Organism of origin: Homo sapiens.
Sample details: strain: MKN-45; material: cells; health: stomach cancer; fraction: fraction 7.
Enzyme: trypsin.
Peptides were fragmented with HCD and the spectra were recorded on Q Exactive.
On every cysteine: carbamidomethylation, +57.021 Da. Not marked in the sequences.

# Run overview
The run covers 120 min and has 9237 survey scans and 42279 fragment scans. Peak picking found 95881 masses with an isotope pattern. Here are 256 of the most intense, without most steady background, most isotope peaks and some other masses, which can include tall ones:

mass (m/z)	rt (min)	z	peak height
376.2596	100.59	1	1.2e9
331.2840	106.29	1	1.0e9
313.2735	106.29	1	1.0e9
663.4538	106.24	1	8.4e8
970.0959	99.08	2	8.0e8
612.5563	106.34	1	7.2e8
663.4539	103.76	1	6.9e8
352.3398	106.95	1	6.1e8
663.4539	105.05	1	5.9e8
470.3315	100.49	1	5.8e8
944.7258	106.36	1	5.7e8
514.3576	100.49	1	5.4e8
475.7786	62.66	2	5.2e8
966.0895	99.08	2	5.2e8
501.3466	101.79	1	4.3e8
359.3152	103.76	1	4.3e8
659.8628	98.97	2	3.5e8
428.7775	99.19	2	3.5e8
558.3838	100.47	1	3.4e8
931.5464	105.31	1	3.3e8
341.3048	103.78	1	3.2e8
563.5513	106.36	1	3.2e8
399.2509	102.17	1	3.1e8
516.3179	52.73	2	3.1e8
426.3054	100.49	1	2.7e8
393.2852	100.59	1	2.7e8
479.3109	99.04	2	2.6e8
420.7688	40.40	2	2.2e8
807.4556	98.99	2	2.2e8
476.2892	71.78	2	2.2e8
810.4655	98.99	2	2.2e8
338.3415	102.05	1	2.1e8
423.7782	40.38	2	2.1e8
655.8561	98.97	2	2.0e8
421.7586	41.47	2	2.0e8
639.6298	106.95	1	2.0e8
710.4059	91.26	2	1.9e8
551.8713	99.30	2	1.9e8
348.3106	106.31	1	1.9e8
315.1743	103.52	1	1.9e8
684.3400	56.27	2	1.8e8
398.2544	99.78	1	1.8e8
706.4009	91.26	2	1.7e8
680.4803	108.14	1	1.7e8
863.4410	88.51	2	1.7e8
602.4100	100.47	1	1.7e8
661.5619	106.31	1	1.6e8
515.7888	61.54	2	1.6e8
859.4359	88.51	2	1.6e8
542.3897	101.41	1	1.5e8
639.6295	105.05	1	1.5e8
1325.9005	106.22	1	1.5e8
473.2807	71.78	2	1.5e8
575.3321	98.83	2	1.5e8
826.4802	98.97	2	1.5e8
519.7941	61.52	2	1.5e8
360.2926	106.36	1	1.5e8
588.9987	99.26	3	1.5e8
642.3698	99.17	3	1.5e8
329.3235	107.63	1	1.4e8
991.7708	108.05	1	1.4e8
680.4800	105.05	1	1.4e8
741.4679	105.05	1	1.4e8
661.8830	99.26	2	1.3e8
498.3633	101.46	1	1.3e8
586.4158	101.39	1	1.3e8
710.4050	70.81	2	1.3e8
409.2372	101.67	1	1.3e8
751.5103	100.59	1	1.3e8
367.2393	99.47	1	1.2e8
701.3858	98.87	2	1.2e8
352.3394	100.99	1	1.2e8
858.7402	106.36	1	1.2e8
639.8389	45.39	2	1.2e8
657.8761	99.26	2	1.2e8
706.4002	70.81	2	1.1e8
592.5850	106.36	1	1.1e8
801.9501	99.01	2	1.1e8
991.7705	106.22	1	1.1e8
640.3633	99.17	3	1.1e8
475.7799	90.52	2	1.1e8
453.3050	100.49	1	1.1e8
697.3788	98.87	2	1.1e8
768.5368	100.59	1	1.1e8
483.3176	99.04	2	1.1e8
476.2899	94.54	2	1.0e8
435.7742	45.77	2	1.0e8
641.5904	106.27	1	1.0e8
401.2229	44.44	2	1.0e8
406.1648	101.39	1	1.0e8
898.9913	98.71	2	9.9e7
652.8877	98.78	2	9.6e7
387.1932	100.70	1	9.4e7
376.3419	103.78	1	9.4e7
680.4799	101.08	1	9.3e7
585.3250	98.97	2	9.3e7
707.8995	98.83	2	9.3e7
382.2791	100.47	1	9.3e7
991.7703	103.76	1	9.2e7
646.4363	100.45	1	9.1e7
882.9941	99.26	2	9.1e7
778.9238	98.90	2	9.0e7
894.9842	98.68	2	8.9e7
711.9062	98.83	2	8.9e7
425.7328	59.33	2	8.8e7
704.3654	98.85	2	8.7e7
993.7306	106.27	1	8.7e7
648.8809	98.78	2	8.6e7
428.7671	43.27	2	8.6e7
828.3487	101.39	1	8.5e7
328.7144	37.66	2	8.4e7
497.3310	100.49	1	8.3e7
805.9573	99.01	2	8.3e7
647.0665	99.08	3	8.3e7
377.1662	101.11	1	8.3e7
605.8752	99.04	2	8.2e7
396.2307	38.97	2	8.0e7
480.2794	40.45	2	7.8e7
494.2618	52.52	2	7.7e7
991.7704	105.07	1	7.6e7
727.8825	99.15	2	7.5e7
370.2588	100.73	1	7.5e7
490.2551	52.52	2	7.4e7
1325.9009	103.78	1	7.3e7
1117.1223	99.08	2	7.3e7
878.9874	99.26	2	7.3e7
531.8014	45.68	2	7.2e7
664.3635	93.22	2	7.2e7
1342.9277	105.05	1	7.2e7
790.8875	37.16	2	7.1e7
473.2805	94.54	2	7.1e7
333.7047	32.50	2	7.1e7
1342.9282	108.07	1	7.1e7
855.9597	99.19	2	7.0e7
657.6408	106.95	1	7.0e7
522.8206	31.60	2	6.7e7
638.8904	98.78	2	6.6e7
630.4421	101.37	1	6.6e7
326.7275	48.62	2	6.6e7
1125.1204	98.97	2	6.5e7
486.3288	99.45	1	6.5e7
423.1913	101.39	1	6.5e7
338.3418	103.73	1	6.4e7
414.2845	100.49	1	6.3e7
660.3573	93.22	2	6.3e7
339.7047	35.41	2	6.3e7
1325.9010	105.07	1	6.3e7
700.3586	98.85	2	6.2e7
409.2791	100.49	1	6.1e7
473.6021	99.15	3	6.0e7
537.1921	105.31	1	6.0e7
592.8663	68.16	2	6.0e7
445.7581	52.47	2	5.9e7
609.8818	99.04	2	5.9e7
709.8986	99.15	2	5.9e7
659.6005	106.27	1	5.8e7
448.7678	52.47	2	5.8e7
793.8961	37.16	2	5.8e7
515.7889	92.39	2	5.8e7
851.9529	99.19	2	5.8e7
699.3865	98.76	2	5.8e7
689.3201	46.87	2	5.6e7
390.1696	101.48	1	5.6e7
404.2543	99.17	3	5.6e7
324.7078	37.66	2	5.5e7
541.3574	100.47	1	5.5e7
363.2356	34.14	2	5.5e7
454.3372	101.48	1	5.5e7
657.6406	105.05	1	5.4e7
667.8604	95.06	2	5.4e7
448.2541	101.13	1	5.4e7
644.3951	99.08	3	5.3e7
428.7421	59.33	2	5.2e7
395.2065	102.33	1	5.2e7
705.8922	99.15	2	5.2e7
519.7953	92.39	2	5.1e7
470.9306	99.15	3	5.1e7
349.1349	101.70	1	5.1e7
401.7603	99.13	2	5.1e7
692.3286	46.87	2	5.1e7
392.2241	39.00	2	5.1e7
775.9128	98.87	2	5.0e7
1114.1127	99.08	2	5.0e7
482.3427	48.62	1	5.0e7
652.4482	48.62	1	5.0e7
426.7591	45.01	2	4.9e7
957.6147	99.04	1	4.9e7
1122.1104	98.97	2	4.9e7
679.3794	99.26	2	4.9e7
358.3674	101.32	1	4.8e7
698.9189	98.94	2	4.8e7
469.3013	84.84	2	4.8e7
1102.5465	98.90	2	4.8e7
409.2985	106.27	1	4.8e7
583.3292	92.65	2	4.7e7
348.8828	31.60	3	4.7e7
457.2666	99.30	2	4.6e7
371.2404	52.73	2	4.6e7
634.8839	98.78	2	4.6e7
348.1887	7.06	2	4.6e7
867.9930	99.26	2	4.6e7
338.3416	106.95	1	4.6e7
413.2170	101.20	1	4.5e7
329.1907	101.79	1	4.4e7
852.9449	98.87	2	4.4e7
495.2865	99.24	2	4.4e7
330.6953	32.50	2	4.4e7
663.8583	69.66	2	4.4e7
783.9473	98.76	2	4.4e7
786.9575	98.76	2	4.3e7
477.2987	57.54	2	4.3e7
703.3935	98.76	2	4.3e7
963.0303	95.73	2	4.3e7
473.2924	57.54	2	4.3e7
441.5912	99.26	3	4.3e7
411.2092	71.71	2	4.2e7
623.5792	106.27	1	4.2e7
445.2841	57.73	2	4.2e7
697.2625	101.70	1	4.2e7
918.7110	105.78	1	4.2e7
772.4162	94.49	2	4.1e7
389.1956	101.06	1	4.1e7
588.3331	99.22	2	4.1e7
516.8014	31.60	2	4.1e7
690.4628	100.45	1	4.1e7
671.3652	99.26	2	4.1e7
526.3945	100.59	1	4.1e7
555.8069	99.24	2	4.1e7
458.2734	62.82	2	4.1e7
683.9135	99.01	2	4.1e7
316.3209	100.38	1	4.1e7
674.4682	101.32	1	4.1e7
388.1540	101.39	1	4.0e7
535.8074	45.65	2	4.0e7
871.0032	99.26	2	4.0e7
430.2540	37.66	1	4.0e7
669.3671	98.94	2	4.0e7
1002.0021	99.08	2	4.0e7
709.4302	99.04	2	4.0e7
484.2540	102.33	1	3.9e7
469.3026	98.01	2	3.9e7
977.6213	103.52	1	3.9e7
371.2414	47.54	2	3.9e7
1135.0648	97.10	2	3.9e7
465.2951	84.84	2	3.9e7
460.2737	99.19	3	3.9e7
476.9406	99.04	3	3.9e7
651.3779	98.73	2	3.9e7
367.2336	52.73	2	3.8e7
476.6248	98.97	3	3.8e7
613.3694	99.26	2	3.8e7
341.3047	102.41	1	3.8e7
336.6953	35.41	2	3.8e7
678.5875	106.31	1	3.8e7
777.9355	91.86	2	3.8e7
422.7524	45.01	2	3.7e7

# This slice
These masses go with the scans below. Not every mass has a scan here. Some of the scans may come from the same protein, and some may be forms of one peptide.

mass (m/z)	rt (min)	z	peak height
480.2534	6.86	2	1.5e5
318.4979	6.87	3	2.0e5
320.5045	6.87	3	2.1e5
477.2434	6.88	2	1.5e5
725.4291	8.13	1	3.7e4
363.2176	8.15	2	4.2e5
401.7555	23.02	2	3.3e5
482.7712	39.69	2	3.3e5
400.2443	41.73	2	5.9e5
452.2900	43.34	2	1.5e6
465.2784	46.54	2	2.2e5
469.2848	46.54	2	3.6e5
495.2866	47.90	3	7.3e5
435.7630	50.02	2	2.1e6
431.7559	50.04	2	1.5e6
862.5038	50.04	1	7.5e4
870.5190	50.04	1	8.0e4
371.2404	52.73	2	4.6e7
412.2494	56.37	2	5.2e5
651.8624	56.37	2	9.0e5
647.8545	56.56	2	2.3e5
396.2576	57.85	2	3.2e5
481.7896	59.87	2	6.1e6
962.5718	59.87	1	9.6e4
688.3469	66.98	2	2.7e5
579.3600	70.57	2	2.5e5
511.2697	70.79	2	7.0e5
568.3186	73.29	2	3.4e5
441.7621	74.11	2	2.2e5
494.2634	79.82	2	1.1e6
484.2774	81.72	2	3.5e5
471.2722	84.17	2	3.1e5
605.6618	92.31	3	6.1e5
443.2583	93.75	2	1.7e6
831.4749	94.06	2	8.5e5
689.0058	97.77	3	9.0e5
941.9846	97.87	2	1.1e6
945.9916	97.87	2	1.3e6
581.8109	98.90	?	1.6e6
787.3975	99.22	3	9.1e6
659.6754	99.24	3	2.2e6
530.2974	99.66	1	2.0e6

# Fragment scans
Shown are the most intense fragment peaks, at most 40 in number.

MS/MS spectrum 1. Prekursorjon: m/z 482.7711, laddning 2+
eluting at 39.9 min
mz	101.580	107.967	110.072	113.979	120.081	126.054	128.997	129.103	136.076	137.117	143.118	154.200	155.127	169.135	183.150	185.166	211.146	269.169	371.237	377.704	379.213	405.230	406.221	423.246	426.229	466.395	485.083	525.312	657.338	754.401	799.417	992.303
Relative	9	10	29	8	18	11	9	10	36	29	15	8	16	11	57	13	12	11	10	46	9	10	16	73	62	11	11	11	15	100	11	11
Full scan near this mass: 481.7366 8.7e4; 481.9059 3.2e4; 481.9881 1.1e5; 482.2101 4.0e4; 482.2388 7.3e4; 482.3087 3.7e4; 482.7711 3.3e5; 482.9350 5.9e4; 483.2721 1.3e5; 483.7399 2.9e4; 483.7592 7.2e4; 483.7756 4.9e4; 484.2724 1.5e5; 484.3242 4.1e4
Ion assignments: y1+ (155.127), y2+ (269.169), y4+ (423.246), y7+ (754.401), y7++ (377.704), y8++ (426.229), b2+ (211.146), y1-H2O+ (137.117), y4-NH3+ (406.221), a2+ (183.150), imm. F (120.081)
Putative IDs:
1. LPPSFPGNK[Label:13C(6)15N(2)] - secure, 99%
Protein: Epidermal growth factor receptor kinase substrate 8-like protein 2 (EPS8L2, Q9H6S3)

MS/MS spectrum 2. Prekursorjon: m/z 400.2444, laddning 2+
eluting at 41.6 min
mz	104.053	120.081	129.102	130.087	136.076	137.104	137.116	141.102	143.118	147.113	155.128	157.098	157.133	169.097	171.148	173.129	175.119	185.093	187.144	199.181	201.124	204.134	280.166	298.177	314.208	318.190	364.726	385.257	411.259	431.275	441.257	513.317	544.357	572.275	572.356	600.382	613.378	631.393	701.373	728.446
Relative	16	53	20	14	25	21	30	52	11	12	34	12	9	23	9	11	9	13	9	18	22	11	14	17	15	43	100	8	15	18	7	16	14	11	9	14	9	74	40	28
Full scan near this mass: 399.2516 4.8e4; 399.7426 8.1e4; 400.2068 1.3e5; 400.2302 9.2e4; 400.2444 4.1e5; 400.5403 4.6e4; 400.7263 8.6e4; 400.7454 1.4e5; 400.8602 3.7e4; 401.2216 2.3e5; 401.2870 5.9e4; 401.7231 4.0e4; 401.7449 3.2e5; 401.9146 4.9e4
Ion assignments: y1+ (155.128), y2+ (318.190), y3+ (431.275), y4+ (544.357), y5+ (631.393), y6+ (728.446), y6++ (364.726), b2+ (169.097), y1-H2O+ (137.116), y5-H2O+ (613.378), a2+ (141.102), int PS-CO (157.098), int SL-CO (173.129), int PS (185.093), int SL (201.124), int PSL-H2O (280.166), int PSL (298.177), int SLL (314.208), int PSLL (411.259), imm. Y (136.076)
Putative IDs:
1. APSLLYK[Label:13C(6)15N(2)] - secure, 99%
Protein: Isoform 2 of Activating signal cointegrator 1 complex subunit 1 (ASCC1, Q8N9N2-2)

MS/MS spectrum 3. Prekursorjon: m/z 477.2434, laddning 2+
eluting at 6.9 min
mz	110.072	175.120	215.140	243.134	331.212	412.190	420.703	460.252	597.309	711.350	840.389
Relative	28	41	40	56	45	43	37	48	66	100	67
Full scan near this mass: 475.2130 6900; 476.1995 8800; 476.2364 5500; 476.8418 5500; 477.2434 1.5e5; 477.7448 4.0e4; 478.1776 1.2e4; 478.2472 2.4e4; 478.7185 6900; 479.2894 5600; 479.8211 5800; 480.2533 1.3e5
Ion assignments: y1+ (175.120), y3+ (331.212), y4+ (460.252), y5+ (597.309), y6+ (711.350), y7+ (840.389), y7++ (420.703), b2+ (243.134), y7-NH3++ (412.190), a2+ (215.140), imm. H (110.072)
Putative IDs:
1. IENHEGVR - secure, 99%
Protein: Pyruvate kinase PKM (PKM, P14618)

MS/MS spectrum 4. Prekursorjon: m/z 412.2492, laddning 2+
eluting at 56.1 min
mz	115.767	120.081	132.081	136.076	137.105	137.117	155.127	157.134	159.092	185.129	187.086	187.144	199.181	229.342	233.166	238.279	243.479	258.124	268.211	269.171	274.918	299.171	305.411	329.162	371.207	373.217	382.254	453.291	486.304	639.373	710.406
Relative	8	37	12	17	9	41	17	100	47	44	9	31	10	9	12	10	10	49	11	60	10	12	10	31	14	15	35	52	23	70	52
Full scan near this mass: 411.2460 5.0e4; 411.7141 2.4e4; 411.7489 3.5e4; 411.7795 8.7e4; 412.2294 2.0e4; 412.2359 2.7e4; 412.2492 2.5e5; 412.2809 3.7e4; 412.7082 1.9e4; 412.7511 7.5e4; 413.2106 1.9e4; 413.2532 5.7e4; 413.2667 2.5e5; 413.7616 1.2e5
Ion assignments: y1+ (155.127), y2+ (269.171), y3+ (382.254), y4+ (453.291), y5+ (639.373), y6+ (710.406), b2+ (185.129), b3+ (371.207), y1-H2O+ (137.117), a2+ (157.134), int AW (258.124), int ALN (299.171), int AWA (329.162), imm. W (159.092)
Putative IDs:
1. IAWALNK[Label:13C(6)15N(2)] - secure, 99%
Protein: SR-related and CTD-associated factor 8 (SCAF8, Q9UPN6) (or a close relative)

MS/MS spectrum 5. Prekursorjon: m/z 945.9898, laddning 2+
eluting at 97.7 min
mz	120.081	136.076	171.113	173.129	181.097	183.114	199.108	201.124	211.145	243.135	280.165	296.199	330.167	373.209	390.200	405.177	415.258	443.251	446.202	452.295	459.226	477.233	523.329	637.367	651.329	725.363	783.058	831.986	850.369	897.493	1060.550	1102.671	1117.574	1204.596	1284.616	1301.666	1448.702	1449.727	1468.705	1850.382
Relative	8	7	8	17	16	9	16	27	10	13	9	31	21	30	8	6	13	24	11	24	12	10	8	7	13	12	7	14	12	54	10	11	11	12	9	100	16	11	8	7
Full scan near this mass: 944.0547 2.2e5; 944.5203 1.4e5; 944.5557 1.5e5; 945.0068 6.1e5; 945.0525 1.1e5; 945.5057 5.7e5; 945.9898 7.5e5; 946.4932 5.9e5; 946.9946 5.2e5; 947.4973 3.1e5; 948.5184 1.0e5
Ion assignments: y4+ (452.295), y5+ (523.329), y6+ (637.367), y8+ (897.493), y9+ (1060.550), y10+ (1117.574), y11+ (1204.596), y12+ (1301.666), y12++ (651.329), y13+ (1448.702), b2+ (201.124), b4+ (443.251), y12-NH3+ (1284.616), b2-H2O+ (183.114), b3-H2O+ (296.199), a2+ (173.129), int PT-CO (171.113), int PT-H2O (181.097), int PT (199.108), int LE (243.135), int SLE (330.167), int LEF (390.200), int PSGY (405.177), int PYNA (446.202), int SLEF (477.233), imm. F (120.081), imm. Y (136.076)
Putative IDs:
1. LSLEFPSGYPYNAPTVK[Label:13C(6)15N(2)] - secure, 99%
Protein: Ubiquitin-conjugating enzyme E2 C (UBE2C, O00762)

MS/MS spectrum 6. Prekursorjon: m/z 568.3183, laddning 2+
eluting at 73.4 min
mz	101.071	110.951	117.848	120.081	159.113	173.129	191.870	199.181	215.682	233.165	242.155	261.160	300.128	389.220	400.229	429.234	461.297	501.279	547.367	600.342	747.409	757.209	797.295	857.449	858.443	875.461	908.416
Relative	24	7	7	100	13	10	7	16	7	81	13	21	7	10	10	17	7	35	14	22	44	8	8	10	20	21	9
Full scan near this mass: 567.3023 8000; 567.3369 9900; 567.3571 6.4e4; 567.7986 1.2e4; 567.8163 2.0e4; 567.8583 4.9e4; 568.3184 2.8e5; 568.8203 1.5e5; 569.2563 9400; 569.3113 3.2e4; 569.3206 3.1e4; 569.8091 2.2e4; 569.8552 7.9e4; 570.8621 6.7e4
Ion assignments: y2+ (242.155), y4+ (400.229), y5+ (501.279), y6+ (600.342), y7+ (747.409), y8+ (875.461), b2+ (261.160), b3+ (389.220), y8-H2O+ (857.449), y8-NH3+ (858.443), y8-H2O++ (429.234), a2+ (233.165), imm. Q (101.071), imm. F (120.081)
Putative IDs:
1. FLQFVTGTSK[Label:13C(6)15N(2)] - secure, 99%
Protein: E3 ubiquitin-protein ligase HUWE1 (HUWE1, Q7Z6Z7)

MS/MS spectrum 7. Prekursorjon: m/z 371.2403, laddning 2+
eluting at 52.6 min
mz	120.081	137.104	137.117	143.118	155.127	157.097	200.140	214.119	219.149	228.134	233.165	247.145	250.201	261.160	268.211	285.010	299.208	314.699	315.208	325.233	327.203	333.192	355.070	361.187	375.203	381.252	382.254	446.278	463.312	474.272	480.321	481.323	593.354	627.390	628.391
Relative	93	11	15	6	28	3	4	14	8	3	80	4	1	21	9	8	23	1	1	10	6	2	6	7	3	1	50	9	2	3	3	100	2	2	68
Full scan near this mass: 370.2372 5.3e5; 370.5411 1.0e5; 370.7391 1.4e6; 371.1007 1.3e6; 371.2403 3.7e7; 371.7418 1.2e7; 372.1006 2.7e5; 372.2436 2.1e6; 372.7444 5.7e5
Ion assignments: y1+ (155.127), y2+ (268.211), y3+ (325.233), y4+ (382.254), y5+ (481.323), y6+ (628.391), y6++ (314.699), b2+ (261.160), b5+ (474.272), y1-H2O+ (137.117), y2-H2O+ (250.201), a2+ (233.165), a5+ (446.278), int VG (157.097), int VGG (214.119), int FV-CO (219.149), int GGI (228.134), int FV (247.145), int VGGI (327.203), int FVGG (361.187), imm. F (120.081)
Putative IDs:
1. IFVGGIK[Label:13C(6)15N(2)] - uncertain, 40%
2. LFVGGIK[Label:13C(6)15N(2)] - uncertain, 40%
3. LFVGGLK[Label:13C(6)15N(2)] - outside chance, 15%
These differ only by I and L, which have the same mass.
Protein: Heterogeneous nuclear ribonucleoproteins A2/B1 (HNRNPA2B1, P22626) (or a close relative)

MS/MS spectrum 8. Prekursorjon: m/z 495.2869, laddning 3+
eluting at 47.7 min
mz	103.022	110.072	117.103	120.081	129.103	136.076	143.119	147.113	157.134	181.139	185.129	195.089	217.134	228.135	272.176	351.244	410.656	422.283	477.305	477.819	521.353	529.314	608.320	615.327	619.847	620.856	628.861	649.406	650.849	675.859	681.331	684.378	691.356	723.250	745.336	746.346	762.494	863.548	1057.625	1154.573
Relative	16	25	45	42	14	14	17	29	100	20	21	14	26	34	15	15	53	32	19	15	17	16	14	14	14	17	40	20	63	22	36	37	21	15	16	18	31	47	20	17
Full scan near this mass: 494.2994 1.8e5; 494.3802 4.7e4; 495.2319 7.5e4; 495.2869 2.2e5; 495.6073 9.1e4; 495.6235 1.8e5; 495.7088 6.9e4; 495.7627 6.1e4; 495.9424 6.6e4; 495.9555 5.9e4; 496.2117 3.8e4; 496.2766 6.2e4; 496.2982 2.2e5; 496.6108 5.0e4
Ion assignments: y1+ (181.139), y3+ (351.244), y4+ (422.283), y5+ (521.353), y6+ (649.406), y7+ (762.494), y8+ (863.548), y10+ (1057.625), y10++ (529.314), y12++ (628.861), b2+ (228.135), y12-H2O++ (619.847), y13-NH3++ (684.378), imm. H (110.072)
Putative IDs:
1. VQAQGHTLQVAGLR[Label:13C(6)] - secure, 99%
Protein: Aldehyde dehydrogenase family 16 member A1 (ALDH16A1, Q8IZ83)

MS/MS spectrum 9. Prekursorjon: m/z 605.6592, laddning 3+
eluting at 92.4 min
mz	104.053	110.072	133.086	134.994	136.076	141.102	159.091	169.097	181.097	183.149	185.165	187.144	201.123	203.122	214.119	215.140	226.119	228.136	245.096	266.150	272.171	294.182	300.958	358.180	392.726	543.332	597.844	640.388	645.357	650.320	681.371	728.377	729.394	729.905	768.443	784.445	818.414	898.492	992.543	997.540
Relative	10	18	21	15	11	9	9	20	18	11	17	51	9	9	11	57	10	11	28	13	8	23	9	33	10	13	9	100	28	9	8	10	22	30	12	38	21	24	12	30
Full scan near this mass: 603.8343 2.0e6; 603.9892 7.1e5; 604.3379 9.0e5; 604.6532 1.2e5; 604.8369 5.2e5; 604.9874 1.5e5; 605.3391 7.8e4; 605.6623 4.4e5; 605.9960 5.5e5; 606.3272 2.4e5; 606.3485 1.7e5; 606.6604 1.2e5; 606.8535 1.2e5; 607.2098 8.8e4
Ion assignments: y5+ (543.332), y5++ (272.171), y6+ (640.388), y7+ (768.443), y9+ (992.543), y12++ (645.357), b2+ (245.096), b3+ (358.180), b2-CH4SO+ (181.097), b3-CH4SO+ (294.182), int PAP (266.150), imm. M (104.053), imm. H (110.072)
Putative IDs:
1. M[Oxidation]PLPAPSLSHQPPPAPR[Label:13C(6)] - probable, 90%
Protein: YLP motif-containing protein 1 (YLPM1, P49750)

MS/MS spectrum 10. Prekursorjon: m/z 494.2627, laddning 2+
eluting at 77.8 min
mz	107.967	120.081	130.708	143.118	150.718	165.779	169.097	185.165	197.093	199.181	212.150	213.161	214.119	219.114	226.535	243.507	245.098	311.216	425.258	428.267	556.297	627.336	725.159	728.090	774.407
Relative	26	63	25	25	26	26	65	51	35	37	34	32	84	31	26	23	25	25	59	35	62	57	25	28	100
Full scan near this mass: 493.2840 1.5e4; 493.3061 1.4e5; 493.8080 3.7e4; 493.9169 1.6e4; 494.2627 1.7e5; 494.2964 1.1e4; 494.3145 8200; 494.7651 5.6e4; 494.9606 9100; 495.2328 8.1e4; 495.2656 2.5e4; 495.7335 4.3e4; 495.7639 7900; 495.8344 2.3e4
Ion assignments: y2+ (212.150), y3+ (311.216), y4+ (425.258), y5+ (556.297), y6+ (627.336), y7+ (774.407), b2+ (214.119), b2-NH3+ (197.093), int FA (219.114), imm. F (120.081)
Putative IDs:
1. VNFAMNVGK[Label:13C(6)15N(2)] - secure, 99%
Protein: Pyruvate kinase PKM (PKM, P14618)

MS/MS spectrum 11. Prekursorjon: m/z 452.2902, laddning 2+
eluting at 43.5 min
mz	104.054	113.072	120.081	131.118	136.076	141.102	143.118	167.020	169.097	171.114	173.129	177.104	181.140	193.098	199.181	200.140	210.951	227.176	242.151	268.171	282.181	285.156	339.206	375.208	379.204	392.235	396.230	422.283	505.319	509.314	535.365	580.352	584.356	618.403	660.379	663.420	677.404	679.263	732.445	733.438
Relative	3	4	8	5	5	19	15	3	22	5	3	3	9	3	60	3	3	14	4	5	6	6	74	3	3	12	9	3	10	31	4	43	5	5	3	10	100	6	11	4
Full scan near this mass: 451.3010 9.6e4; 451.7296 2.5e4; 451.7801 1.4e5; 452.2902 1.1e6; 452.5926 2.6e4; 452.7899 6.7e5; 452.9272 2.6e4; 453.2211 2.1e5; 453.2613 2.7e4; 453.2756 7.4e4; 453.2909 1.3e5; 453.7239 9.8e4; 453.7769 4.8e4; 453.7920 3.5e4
Ion assignments: y1+ (181.140), y2+ (268.171), y3+ (396.230), y4+ (509.314), y5+ (580.352), y6+ (677.404), y6++ (339.206), b2+ (227.176), y3-NH3+ (379.204), y6-NH3+ (660.379), b6-H2O+ (618.403), a2+ (199.181), int PA-CO (141.102), int PA (169.097), int LQ (242.151), int IPA (282.181)
Putative IDs:
1. IIPALQSR[Label:13C(6)] - secure, 99%
Protein: Replication factor C subunit 5 (RFC5, P40937)

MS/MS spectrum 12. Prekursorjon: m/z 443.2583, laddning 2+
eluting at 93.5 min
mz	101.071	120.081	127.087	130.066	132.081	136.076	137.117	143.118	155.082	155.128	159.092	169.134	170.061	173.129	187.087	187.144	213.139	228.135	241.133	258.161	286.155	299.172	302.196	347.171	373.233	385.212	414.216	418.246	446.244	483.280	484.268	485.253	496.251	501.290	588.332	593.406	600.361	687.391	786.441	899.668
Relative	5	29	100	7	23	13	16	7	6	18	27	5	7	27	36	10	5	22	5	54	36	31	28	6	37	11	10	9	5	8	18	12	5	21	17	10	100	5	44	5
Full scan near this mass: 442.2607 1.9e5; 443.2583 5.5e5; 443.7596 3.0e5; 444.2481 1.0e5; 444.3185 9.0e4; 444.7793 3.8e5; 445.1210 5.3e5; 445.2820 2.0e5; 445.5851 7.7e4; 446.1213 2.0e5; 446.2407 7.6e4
Ion assignments: y1+ (155.128), y2+ (302.196), y3+ (373.233), y4+ (501.290), y5+ (600.361), y6+ (786.441), b2+ (286.155), y1-H2O+ (137.117), y4-H2O+ (483.280), y4-NH3+ (484.268), y6-NH3++ (385.212), b4-NH3+ (496.251), a2+ (258.161), int VQ (228.135), int VQA (299.172), int QAF (347.171), int WVQ (414.216), int VQAF (446.244), int WVQA (485.253), imm. Q (101.071), imm. F (120.081), imm. W (159.092)
Putative IDs:
1. VWVQAFK[Label:13C(6)15N(2)] - secure, 99%
Protein: Lysosome-associated membrane glycoprotein 1 (LAMP1, P11279)

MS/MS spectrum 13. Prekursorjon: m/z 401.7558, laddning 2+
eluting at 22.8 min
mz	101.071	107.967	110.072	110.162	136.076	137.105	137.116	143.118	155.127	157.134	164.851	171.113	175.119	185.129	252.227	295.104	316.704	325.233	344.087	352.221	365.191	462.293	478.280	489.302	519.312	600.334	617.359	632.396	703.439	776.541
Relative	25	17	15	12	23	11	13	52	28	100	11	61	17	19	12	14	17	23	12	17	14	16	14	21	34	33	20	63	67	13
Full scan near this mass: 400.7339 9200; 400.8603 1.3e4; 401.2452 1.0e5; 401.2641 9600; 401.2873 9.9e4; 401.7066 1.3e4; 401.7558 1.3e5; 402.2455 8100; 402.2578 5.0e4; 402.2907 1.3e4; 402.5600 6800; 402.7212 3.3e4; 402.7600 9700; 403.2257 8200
Ion assignments: y1+ (155.127), y3+ (325.233), y4+ (462.293), y5+ (519.312), y6+ (632.396), y6++ (316.704), y7+ (703.439), y7++ (352.221), b2+ (171.113), b5+ (478.280), y1-H2O+ (137.116), a2+ (143.118), int AL-CO (157.134), int AL (185.129), int LGHG (365.191), imm. H (110.072)
Putative IDs:
1. VALGHGLK[Label:13C(6)15N(2)] - secure, 99%
Protein: FACT complex subunit SSRP1 (SSRP1, Q08945)

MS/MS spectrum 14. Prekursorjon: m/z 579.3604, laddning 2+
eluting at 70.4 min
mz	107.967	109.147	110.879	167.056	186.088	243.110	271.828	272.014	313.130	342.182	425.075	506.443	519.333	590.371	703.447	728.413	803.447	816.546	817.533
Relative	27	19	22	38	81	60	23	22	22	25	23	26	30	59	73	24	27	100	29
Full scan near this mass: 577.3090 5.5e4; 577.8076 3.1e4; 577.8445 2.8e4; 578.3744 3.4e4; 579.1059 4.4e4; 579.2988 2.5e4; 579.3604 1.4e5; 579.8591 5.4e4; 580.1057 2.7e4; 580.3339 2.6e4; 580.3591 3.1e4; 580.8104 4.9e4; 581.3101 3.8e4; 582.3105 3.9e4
Ion assignments: y4+ (519.333), y5+ (590.371), y6+ (703.447), y7+ (816.546), b2+ (186.088), b3+ (243.110), b4+ (342.182)
Putative IDs:
1. NAGVILAPLQR[Label:13C(6)] - secure, 99%
Protein: Nicotinamide/nicotinic acid mononucleotide adenylyltransferase 1 (NMNAT1, Q9HAN9)

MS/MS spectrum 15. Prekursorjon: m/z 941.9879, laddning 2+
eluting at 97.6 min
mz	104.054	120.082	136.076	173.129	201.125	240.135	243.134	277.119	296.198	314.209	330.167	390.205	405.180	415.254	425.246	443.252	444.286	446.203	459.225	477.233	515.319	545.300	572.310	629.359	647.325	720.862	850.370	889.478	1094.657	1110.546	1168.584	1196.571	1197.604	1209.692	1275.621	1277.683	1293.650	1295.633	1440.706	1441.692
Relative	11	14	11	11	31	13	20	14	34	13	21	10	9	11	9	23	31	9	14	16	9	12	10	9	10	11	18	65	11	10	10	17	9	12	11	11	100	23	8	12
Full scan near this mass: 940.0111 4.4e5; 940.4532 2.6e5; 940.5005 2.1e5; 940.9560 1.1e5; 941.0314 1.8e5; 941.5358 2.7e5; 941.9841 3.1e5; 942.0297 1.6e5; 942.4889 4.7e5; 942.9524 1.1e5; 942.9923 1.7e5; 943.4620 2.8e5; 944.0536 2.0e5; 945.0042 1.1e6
Compared with scan 5, this peptide measures about 8.00 Da lighter. The peaks in common include that scan's b2+ and b4+. Moved by the same mass: scan 5's y4+ to 444.286, y5+ to 515.319, y6+ to 629.359, y8+ to 889.478, y12+ to 1293.650.
Ion assignments: y4+ (444.286), y5+ (515.319), y6+ (629.359), y8+ (889.478), y12+ (1293.650), y12++ (647.325), y13+ (1440.706), y13++ (720.862), b2+ (201.125), b3+ (314.209), b4+ (443.252), y12-H2O+ (1275.621), b3-H2O+ (296.198), b4-H2O+ (425.246), b5-H2O+ (572.310), a2+ (173.129), a4+ (415.254), int LE (243.134), int EF (277.119), int SLE (330.167), int LEF (390.205), int PSGY (405.180), int PYNA (446.203), int SLEF (477.233), imm. F (120.082), imm. Y (136.076)
Putative IDs:
1. LSLEFPSGYPYNAPTVK - secure, 99%
Protein: Ubiquitin-conjugating enzyme E2 C (UBE2C, O00762)

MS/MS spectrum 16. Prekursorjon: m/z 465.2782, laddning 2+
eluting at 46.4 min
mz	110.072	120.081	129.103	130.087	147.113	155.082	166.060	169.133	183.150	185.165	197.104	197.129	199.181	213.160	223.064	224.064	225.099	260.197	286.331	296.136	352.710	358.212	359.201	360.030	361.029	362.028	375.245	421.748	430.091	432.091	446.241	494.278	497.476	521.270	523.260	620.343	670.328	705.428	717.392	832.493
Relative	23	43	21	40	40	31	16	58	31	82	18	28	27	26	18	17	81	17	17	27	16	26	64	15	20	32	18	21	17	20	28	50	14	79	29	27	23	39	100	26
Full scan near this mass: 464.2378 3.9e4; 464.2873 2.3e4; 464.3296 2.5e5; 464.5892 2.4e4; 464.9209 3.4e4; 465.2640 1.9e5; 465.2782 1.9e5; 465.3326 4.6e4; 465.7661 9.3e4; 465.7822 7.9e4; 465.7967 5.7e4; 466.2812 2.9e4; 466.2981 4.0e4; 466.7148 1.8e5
Ion assignments: y1+ (147.113), y4+ (358.212), y5+ (521.270), y6+ (620.343), y7+ (717.392), y7++ (359.201), b2+ (213.160), y1-H2O+ (129.103), y1-NH3+ (130.087), a2+ (185.165)
Putative IDs:
1. VLPVYGGPK - secure, 99%
Protein: SR-related and CTD-associated factor 8 (SCAF8, Q9UPN6)

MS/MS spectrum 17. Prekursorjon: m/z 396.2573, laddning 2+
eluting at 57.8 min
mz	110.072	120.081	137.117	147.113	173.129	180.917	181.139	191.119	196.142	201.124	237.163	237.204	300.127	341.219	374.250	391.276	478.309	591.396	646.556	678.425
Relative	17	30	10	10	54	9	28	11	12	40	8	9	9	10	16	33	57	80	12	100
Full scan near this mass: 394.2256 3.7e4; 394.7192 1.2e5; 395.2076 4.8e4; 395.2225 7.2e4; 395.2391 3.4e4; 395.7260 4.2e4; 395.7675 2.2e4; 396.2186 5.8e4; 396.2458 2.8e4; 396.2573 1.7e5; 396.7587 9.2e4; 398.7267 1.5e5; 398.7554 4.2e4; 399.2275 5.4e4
Ion assignments: y1+ (181.139), y3+ (391.276), y4+ (478.309), y5+ (591.396), y6+ (678.425), b2+ (201.124), y3-NH3+ (374.250), a2+ (173.129)
Putative IDs:
1. LSLSPLR[Label:13C(6)] - secure, 99%
Protein: Microtubule-associated protein 1S (MAP1S, Q66K74)

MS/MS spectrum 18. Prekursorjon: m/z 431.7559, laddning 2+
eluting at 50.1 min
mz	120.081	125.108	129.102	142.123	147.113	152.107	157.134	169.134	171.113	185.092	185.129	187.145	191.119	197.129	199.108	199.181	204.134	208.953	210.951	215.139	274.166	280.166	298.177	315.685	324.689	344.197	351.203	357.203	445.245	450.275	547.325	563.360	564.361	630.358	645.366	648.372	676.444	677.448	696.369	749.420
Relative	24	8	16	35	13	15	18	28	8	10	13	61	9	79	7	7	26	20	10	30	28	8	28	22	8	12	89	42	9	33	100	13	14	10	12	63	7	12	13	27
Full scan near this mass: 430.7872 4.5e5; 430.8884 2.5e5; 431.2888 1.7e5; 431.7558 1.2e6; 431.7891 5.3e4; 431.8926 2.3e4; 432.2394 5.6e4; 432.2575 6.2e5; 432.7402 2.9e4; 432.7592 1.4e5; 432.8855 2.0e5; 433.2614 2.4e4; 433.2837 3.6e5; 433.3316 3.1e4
Ion assignments: y1+ (147.113), y2+ (204.134), y3+ (351.203), y4+ (450.275), y5+ (547.325), y5++ (274.166), y6+ (648.372), y6++ (324.689), y7+ (749.420), b2+ (215.139), y1-H2O+ (129.102), y6-H2O+ (630.358), y6-H2O++ (315.685), b2-H2O+ (197.129), b3-H2O+ (298.177), a2+ (187.145), int TP-CO (171.113), int TP (199.108), int PVF (344.197), int TPVF (445.245), imm. F (120.081)
Putative IDs:
1. LTTPVFGK - secure, 99%
Protein: Lanosterol 14-alpha demethylase (CYP51A1, Q16850)

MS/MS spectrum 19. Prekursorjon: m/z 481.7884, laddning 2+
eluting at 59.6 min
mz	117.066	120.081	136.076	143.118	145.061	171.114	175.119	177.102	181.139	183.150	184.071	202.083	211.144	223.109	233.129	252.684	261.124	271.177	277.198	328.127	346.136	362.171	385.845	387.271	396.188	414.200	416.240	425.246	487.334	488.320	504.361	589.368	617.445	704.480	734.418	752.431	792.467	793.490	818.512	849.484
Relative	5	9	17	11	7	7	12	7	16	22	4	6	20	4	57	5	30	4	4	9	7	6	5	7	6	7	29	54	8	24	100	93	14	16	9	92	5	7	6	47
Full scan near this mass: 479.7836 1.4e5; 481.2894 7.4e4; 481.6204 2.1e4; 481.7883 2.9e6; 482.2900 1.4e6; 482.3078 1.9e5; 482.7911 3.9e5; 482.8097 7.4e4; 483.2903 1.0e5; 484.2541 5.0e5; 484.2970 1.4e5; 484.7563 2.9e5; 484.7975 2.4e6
Ion assignments: y1+ (175.119), y3+ (387.271), y4+ (488.320), y5+ (589.368), y6+ (752.431), y7+ (849.484), y7++ (425.246), b2+ (211.144), y2-NH3+ (271.177), y6-H2O+ (734.418), y7-H2O++ (416.240), a2+ (183.150), int PY-CO (233.129), int PY (261.124), int PYT (362.171), imm. Y (136.076)
Putative IDs:
1. IPYTTVLR - secure, 99%
Protein: FACT complex subunit SSRP1 (SSRP1, Q08945)

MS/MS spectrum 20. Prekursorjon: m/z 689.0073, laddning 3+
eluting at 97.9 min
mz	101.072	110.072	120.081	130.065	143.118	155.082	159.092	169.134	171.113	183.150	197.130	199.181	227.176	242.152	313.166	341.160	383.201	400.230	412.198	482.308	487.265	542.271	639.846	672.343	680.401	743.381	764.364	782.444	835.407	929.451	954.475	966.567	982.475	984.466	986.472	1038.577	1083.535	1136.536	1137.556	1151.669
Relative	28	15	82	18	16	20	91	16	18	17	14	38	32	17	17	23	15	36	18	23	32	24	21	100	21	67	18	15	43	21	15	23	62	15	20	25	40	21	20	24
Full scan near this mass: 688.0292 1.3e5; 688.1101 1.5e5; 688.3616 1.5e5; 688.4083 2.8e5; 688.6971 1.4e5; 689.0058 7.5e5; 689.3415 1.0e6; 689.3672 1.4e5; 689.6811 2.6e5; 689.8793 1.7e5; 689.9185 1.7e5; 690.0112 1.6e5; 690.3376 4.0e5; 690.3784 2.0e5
Ion assignments: y4+ (400.230), y5+ (487.265), y7+ (672.343), y8+ (743.381), y9+ (929.451), y10+ (986.472), y11+ (1083.535), y11++ (542.271), b8+ (764.364), b9+ (835.407), b10+ (982.475), b12+ (1136.536), y4-NH3+ (383.201), a2+ (101.072), a10+ (954.475), int AV-CO (143.118), int PG (155.082), int AV (171.113), int PGW (341.160), int PGWA (412.198), imm. H (110.072), imm. F (120.081), imm. W (159.092)
Putative IDs:
1. GAVEAAHQAFPGWAGQSPGAR - probable, 90%
Protein: Aldehyde dehydrogenase family 16 member A1 (ALDH16A1, Q8IZ83)

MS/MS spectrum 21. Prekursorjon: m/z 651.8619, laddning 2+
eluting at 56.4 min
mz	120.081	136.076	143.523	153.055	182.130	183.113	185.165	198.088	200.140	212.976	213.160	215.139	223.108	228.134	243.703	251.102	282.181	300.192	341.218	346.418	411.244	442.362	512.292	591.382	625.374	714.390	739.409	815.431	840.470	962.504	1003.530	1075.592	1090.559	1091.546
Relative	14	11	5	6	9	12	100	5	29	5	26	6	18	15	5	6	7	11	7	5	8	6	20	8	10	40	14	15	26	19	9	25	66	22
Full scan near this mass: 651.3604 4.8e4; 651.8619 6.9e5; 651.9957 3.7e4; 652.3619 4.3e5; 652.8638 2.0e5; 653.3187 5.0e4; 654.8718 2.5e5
Ion assignments: y4+ (411.244), y5+ (512.292), y6+ (625.374), y7+ (739.409), y8+ (840.470), y9+ (1003.530), y10+ (1090.559), b2+ (213.160), b3+ (300.192), b3-H2O+ (282.181), a2+ (185.165), int NL-CO (200.140), int LT (215.139), int SY-CO (223.108), int NL (228.134), int SY (251.102), imm. Y (136.076)
Putative IDs:
1. LVSYTNLTQGAK[Label:13C(6)15N(2)] - secure, 99%
Protein: Solute carrier family 12 member 4 (SLC12A4, Q9UP95)

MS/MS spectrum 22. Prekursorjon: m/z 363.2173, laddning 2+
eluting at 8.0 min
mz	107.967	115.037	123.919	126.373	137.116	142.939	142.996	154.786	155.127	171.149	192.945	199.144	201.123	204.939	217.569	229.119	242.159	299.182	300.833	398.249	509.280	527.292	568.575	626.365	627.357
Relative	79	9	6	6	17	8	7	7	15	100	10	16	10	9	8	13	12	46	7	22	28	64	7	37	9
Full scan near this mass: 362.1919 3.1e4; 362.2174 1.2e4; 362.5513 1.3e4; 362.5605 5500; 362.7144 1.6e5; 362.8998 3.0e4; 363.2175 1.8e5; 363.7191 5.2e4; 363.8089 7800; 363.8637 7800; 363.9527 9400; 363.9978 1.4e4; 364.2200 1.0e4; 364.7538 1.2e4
Ion assignments: y1+ (155.127), y2+ (242.159), y3+ (299.182), y4+ (398.249), y5+ (527.292), y6+ (626.365), b2+ (199.144), y1-H2O+ (137.116), y5-H2O+ (509.280), a2+ (171.149), int VE-CO (201.123), int VE (229.119)
Putative IDs:
1. VVEVGSK[Label:13C(6)15N(2)] - secure, 99%
Protein: Pyruvate kinase PKM (PKM, P14618)

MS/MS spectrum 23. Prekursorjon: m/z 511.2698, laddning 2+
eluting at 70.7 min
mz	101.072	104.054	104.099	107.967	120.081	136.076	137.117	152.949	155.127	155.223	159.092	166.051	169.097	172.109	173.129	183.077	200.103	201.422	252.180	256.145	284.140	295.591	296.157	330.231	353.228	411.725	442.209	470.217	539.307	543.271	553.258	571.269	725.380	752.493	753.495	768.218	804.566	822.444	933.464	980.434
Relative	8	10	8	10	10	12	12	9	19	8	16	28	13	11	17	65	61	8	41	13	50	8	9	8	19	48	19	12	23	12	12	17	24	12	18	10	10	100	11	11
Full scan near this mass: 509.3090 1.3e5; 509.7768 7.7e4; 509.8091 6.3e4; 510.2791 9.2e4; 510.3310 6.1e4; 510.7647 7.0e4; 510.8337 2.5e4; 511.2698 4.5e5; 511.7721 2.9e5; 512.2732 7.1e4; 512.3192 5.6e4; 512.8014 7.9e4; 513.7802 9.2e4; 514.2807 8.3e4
Ion assignments: y1+ (155.127), y2+ (252.180), y3+ (353.228), y4+ (539.307), y5+ (725.380), y6+ (822.444), y6++ (411.725), b2+ (200.103), y1-H2O+ (137.117), y7-NH3+ (933.464), b2-NH3+ (183.077), a2+ (172.109), int PW-CO (256.145), int PW (284.140), int PWW (470.217), int PWWT (571.269), imm. Q (101.072), imm. W (159.092)
Putative IDs:
1. AQPWWTPK[Label:13C(6)15N(2)] - secure, 99%
Protein: Aspartyl/asparaginyl beta-hydroxylase (ASPH, Q12797)

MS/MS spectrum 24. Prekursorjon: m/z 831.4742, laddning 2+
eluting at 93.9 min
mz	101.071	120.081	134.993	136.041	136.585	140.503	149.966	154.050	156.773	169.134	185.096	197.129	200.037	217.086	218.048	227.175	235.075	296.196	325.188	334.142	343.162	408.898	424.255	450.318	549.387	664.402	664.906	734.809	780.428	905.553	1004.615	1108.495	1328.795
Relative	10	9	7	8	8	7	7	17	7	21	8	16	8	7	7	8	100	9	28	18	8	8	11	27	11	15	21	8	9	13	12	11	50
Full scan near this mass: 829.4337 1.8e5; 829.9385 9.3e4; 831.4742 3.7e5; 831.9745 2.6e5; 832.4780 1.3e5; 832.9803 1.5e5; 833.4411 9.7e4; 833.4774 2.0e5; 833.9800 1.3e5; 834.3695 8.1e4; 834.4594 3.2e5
Ion assignments: y4+ (450.318), y5+ (549.387), y6+ (664.402), y8+ (905.553), y9+ (1004.615), y12+ (1328.795), y12++ (664.906), b2+ (235.075), b3+ (334.142), int VP-CO (169.134), int VP (197.129), int VPV (296.196), int PVQ (325.188), int VPVQ (424.255), imm. Q (101.071)
Putative IDs:
1. SM[Oxidation]VPVQVQLDVPVVK[Label:13C(6)15N(2)] - secure, 99%
Protein: Regulator of chromosome condensation (RCC1, P18754)

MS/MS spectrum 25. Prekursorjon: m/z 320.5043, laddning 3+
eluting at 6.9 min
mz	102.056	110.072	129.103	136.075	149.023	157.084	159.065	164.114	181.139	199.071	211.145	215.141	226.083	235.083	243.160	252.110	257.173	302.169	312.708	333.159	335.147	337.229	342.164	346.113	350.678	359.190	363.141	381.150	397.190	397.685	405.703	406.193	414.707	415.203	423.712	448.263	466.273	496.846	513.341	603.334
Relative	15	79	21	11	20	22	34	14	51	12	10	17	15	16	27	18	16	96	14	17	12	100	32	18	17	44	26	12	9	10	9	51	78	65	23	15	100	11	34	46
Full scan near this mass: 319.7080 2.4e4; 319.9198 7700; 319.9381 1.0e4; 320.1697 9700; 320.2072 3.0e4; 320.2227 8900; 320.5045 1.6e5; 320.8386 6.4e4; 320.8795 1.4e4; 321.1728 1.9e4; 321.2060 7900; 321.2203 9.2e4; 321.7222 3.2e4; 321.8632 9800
Relative to scan 3, this peptide measures about 6.02 Da heavier. Moved by the same mass, divided by the ion's charge: that scan's y1+ to 181.139, y3+ to 337.229, y4+ to 466.273, y5+ to 603.334, y7++ to 423.712.
Ion assignments: y1+ (181.139), y3+ (337.229), y4+ (466.273), y5+ (603.334), y5++ (302.169), y6++ (359.190), y7++ (423.712), y1-NH3+ (164.114), y4-H2O+ (448.263), y6-NH3++ (350.678), y7-H2O++ (414.707), a2+ (215.141), int NH (252.110), int ENH-H2O (363.141), int ENH (381.150), imm. E (102.056), imm. H (110.072)
Putative IDs:
1. IENHEGVR[Label:13C(6)] - secure, 99%
Protein: Pyruvate kinase PKM (PKM, P14618)

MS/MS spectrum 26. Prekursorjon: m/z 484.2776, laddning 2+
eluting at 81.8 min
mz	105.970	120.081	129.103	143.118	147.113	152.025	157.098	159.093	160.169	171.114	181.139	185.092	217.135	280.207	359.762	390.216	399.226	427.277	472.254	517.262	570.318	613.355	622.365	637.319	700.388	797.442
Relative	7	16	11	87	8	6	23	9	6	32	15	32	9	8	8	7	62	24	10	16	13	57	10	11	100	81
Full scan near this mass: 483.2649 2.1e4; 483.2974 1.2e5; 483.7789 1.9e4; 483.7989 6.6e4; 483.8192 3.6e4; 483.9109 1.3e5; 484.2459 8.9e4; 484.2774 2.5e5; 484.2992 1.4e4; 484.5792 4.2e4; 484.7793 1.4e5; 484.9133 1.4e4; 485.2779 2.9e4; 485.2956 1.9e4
Ion assignments: y1+ (181.139), y2+ (280.207), y3+ (427.277), y4+ (613.355), y5+ (700.388), y6+ (797.442), y6++ (399.226), b2+ (171.114), y6-H2O++ (390.216), a2+ (143.118), int PS-CO (157.098), int PS (185.092), imm. F (120.081), imm. W (159.093)
Putative IDs:
1. AVPSWFVR[Label:13C(6)] - secure, 99%
Protein: Isoleucine--tRNA ligase, cytoplasmic (IARS1, P41252)

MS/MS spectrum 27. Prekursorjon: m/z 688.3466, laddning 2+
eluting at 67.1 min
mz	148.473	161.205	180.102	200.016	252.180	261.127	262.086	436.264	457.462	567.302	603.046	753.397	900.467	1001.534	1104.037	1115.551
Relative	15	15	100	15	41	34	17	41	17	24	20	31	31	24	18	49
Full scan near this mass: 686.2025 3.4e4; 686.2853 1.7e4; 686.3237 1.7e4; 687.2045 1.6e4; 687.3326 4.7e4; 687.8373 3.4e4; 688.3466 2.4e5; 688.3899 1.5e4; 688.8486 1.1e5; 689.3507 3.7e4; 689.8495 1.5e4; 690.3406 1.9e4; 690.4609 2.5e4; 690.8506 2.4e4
Ion assignments: y2+ (252.180), y4+ (436.264), y5+ (567.302), y7+ (753.397), y8+ (900.467), y9+ (1001.534), y10+ (1115.551), b2+ (261.127), int M[Oxidation]N (262.086)
Putative IDs:
1. IM[Oxidation]NTFSVMPSPK[Label:13C(6)15N(2)] - secure, 99%
Protein: Tubulin beta-2A chain (TUBB2A, Q13885) (or a close relative)

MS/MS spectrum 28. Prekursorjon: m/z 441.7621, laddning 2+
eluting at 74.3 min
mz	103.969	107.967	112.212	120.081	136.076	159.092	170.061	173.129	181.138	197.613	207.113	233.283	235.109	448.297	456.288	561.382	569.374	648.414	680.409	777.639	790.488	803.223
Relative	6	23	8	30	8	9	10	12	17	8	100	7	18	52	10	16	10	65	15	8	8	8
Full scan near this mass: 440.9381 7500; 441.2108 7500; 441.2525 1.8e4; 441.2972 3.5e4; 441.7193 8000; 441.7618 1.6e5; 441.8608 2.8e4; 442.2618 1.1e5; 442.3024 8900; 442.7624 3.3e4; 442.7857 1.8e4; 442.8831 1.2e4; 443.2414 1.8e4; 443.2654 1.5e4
Ion assignments: y1+ (181.138), y4+ (448.297), y5+ (561.382), y6+ (648.414), b2+ (235.109), a2+ (207.113), imm. F (120.081)
Putative IDs:
1. SFSLGPLR[Label:13C(6)] - secure, 99%
Protein: Interferon-induced protein with tetratricopeptide repeats 5 (IFIT5, Q13325)

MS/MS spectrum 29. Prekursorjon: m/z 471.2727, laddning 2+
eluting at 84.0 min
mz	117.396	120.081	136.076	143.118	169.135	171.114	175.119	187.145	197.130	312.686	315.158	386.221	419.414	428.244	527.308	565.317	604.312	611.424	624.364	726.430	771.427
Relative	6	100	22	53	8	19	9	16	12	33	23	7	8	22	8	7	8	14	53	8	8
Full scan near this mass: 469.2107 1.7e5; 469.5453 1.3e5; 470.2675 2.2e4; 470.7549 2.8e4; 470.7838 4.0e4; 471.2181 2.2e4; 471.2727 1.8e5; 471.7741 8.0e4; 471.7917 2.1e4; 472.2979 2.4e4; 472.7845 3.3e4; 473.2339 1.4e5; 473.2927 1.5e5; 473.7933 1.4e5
Ion assignments: y2+ (315.158), y3+ (428.244), y4+ (527.308), y5+ (624.364), y5++ (312.686), y6+ (771.427), y6++ (386.221), b2+ (171.114), a2+ (143.118), int PV-CO (169.135), int PV (197.130), imm. F (120.081)
Putative IDs:
1. GIFPVLCK[Label:13C(6)15N(2)] - secure, 99%
Protein: Pyruvate kinase PKM (PKM, P14618)

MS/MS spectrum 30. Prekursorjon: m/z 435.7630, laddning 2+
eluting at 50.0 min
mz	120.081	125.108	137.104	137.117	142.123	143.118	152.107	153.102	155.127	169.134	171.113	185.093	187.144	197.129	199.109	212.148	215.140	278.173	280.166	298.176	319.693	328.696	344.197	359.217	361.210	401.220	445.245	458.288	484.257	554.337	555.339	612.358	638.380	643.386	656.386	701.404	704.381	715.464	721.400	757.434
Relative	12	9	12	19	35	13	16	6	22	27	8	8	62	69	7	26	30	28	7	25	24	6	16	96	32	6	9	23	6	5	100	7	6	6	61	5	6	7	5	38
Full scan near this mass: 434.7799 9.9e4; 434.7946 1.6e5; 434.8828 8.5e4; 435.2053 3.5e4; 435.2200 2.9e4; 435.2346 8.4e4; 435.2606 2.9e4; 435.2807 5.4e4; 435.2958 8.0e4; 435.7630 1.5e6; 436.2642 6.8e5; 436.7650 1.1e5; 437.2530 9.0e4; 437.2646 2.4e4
Compared with scan 18, this peptide measures about 8.01 Da heavier. Recurring here: scan 18's b2+. Shifted by that mass: that scan's y1+ to 155.127, y2+ to 212.148, y3+ to 359.217, y4+ to 458.288, y5+ to 555.339.
Ion assignments: y1+ (155.127), y2+ (212.148), y3+ (359.217), y4+ (458.288), y5+ (555.339), y5++ (278.173), y6+ (656.386), y6++ (328.696), y7+ (757.434), b2+ (215.140), y1-H2O+ (137.117), y6-H2O+ (638.380), y6-H2O++ (319.693), b2-H2O+ (197.129), b3-H2O+ (298.176), a2+ (187.144), int TP-CO (171.113), int TP (199.109), int PVF (344.197), int PVFG (401.220), int TPVF (445.245), imm. F (120.081)
Putative IDs:
1. LTTPVFGK[Label:13C(6)15N(2)] - secure, 99%
Protein: Lanosterol 14-alpha demethylase (CYP51A1, Q16850)

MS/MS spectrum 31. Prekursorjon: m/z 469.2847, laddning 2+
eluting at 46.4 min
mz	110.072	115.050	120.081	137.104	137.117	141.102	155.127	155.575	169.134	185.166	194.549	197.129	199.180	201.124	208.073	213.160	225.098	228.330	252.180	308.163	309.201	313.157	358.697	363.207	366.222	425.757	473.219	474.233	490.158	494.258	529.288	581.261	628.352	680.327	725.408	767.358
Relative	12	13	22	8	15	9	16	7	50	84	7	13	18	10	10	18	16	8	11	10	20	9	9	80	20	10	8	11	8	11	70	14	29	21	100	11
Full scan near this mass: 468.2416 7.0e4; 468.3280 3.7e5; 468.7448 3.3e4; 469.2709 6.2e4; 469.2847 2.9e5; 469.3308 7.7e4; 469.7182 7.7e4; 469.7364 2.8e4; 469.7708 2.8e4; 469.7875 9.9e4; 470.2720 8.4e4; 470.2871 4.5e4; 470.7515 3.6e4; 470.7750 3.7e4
Against scan 16, this peptide measures about 8.01 Da heavier. Recurring here: scan 16's b2+. Moved by the same mass: that scan's y1+ to 155.127, y4+ to 366.222, y5+ to 529.288, y6+ to 628.352, y7+ to 725.408.
Ion assignments: y1+ (155.127), y2+ (252.180), y3+ (309.201), y4+ (366.222), y5+ (529.288), y6+ (628.352), y7+ (725.408), y7++ (363.207), b2+ (213.160), y1-H2O+ (137.117), a2+ (185.166), int GG (115.050), int PV-CO (169.134), int PV (197.129), int PVYGG (474.233)
Putative IDs:
1. VLPVYGGPK[Label:13C(6)15N(2)] - secure, 99%
Protein: SR-related and CTD-associated factor 8 (SCAF8, Q9UPN6)

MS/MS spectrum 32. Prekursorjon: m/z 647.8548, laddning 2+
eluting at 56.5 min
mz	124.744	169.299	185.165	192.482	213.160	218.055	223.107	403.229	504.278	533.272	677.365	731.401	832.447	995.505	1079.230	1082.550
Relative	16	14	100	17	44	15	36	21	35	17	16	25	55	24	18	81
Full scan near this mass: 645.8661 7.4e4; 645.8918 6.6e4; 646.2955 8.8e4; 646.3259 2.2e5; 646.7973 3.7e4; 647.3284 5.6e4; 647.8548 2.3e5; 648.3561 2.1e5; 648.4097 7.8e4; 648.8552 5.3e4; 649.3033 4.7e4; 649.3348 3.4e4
Compared with scan 21, this peptide measures about 8.01 Da lighter. Recurring here: that scan's b2+. Shifted by that mass: that scan's y4+ to 403.229, y5+ to 504.278, y7+ to 731.401, y8+ to 832.447, y9+ to 995.505.
Ion assignments: y4+ (403.229), y5+ (504.278), y7+ (731.401), y8+ (832.447), y9+ (995.505), y10+ (1082.550), b2+ (213.160), y10-NH3++ (533.272), a2+ (185.165)
Putative IDs:
1. LVSYTNLTQGAK - secure, 99%
Protein: Solute carrier family 12 member 4 (SLC12A4, Q9UP95)

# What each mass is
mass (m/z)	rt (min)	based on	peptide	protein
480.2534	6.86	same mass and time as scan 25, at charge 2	IENHEGVR[Label:13C(6)]	PKM
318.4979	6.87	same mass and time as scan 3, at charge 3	IENHEGVR	PKM
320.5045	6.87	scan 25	IENHEGVR[Label:13C(6)]	PKM
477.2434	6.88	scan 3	IENHEGVR	PKM
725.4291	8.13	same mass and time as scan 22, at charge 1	VVEVGSK[Label:13C(6)15N(2)]	PKM
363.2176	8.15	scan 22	VVEVGSK[Label:13C(6)15N(2)]	PKM
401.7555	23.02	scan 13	VALGHGLK[Label:13C(6)15N(2)]	SSRP1
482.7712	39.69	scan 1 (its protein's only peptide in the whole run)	LPPSFPGNK[Label:13C(6)15N(2)]	EPS8L2 (rests on one peptide)
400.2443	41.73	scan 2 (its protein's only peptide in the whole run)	APSLLYK[Label:13C(6)15N(2)]	ASCC1 (rests on one peptide)
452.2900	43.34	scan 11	IIPALQSR[Label:13C(6)]	RFC5
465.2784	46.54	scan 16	VLPVYGGPK	SCAF8
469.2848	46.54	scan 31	VLPVYGGPK[Label:13C(6)15N(2)]	SCAF8
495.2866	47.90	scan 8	VQAQGHTLQVAGLR[Label:13C(6)]	ALDH16A1
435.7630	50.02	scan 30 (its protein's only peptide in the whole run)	LTTPVFGK[Label:13C(6)15N(2)]	CYP51A1 (rests on one peptide)
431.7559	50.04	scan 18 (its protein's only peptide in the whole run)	LTTPVFGK	CYP51A1 (rests on one peptide)
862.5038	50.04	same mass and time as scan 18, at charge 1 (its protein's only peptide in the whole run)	LTTPVFGK	CYP51A1 (rests on one peptide)
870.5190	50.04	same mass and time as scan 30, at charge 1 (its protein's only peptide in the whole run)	LTTPVFGK[Label:13C(6)15N(2)]	CYP51A1 (rests on one peptide)
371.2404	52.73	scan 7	IFVGGIK[Label:13C(6)15N(2)] (I or L uncertain)	HNRNPA2B1 (or a close relative)
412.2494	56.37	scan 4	IAWALNK[Label:13C(6)15N(2)]	SCAF8 (or a close relative)
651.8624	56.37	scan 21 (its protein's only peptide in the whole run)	LVSYTNLTQGAK[Label:13C(6)15N(2)]	SLC12A4 (rests on one peptide)
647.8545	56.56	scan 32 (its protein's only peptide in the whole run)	LVSYTNLTQGAK	SLC12A4 (rests on one peptide)
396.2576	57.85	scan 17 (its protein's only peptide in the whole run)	LSLSPLR[Label:13C(6)]	MAP1S (rests on one peptide)
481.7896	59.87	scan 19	IPYTTVLR	SSRP1
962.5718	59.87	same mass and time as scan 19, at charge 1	IPYTTVLR	SSRP1
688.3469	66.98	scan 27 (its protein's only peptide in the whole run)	IM[Oxidation]NTFSVMPSPK[Label:13C(6)15N(2)]	TUBB2A (or a close relative) (rests on one peptide)
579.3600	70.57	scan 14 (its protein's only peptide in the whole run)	NAGVILAPLQR[Label:13C(6)]	NMNAT1 (rests on one peptide)
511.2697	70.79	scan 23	AQPWWTPK[Label:13C(6)15N(2)]	ASPH
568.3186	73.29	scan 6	FLQFVTGTSK[Label:13C(6)15N(2)]	HUWE1
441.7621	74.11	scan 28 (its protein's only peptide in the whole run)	SFSLGPLR[Label:13C(6)]	IFIT5 (rests on one peptide)
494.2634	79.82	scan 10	VNFAMNVGK[Label:13C(6)15N(2)]	PKM
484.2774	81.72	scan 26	AVPSWFVR[Label:13C(6)]	IARS1
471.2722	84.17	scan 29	GIFPVLCK[Label:13C(6)15N(2)]	PKM
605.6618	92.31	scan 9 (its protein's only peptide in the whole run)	M[Oxidation]PLPAPSLSHQPPPAPR[Label:13C(6)]	YLPM1 (rests on one peptide)
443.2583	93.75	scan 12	VWVQAFK[Label:13C(6)15N(2)]	LAMP1
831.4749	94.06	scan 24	SM[Oxidation]VPVQVQLDVPVVK[Label:13C(6)15N(2)]	RCC1
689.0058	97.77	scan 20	GAVEAAHQAFPGWAGQSPGAR	ALDH16A1
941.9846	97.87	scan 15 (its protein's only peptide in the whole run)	LSLEFPSGYPYNAPTVK	UBE2C (rests on one peptide)
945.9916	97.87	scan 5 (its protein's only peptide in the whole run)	LSLEFPSGYPYNAPTVK[Label:13C(6)15N(2)]	UBE2C (rests on one peptide)
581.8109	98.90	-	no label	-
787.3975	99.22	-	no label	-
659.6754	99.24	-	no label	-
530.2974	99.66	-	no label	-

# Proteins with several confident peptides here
- Scans 3, 10, 22, 25 and 29: 4 peptides of Pyruvate kinase PKM (PKM, P14618). These scans cover residues 167-173, 271-278, 468-475 and 490-498 of its 531 residues.
- Scans 4, 16 and 31: 2 peptides of SR-related and CTD-associated factor 8 (SCAF8, Q9UPN6). These scans cover residues 546-552 and 1106-1114 of its 1271 residues. 1 of the peptides could also come from a close relative.
- Scans 8 and 20: 2 peptides of Aldehyde dehydrogenase family 16 member A1 (ALDH16A1, Q8IZ83). These scans cover residues 568-588 and 638-651 of its 802 residues.
- Scans 13 and 19: 2 peptides of FACT complex subunit SSRP1 (SSRP1, Q08945). These scans cover residues 56-63 and 234-241 of its 709 residues.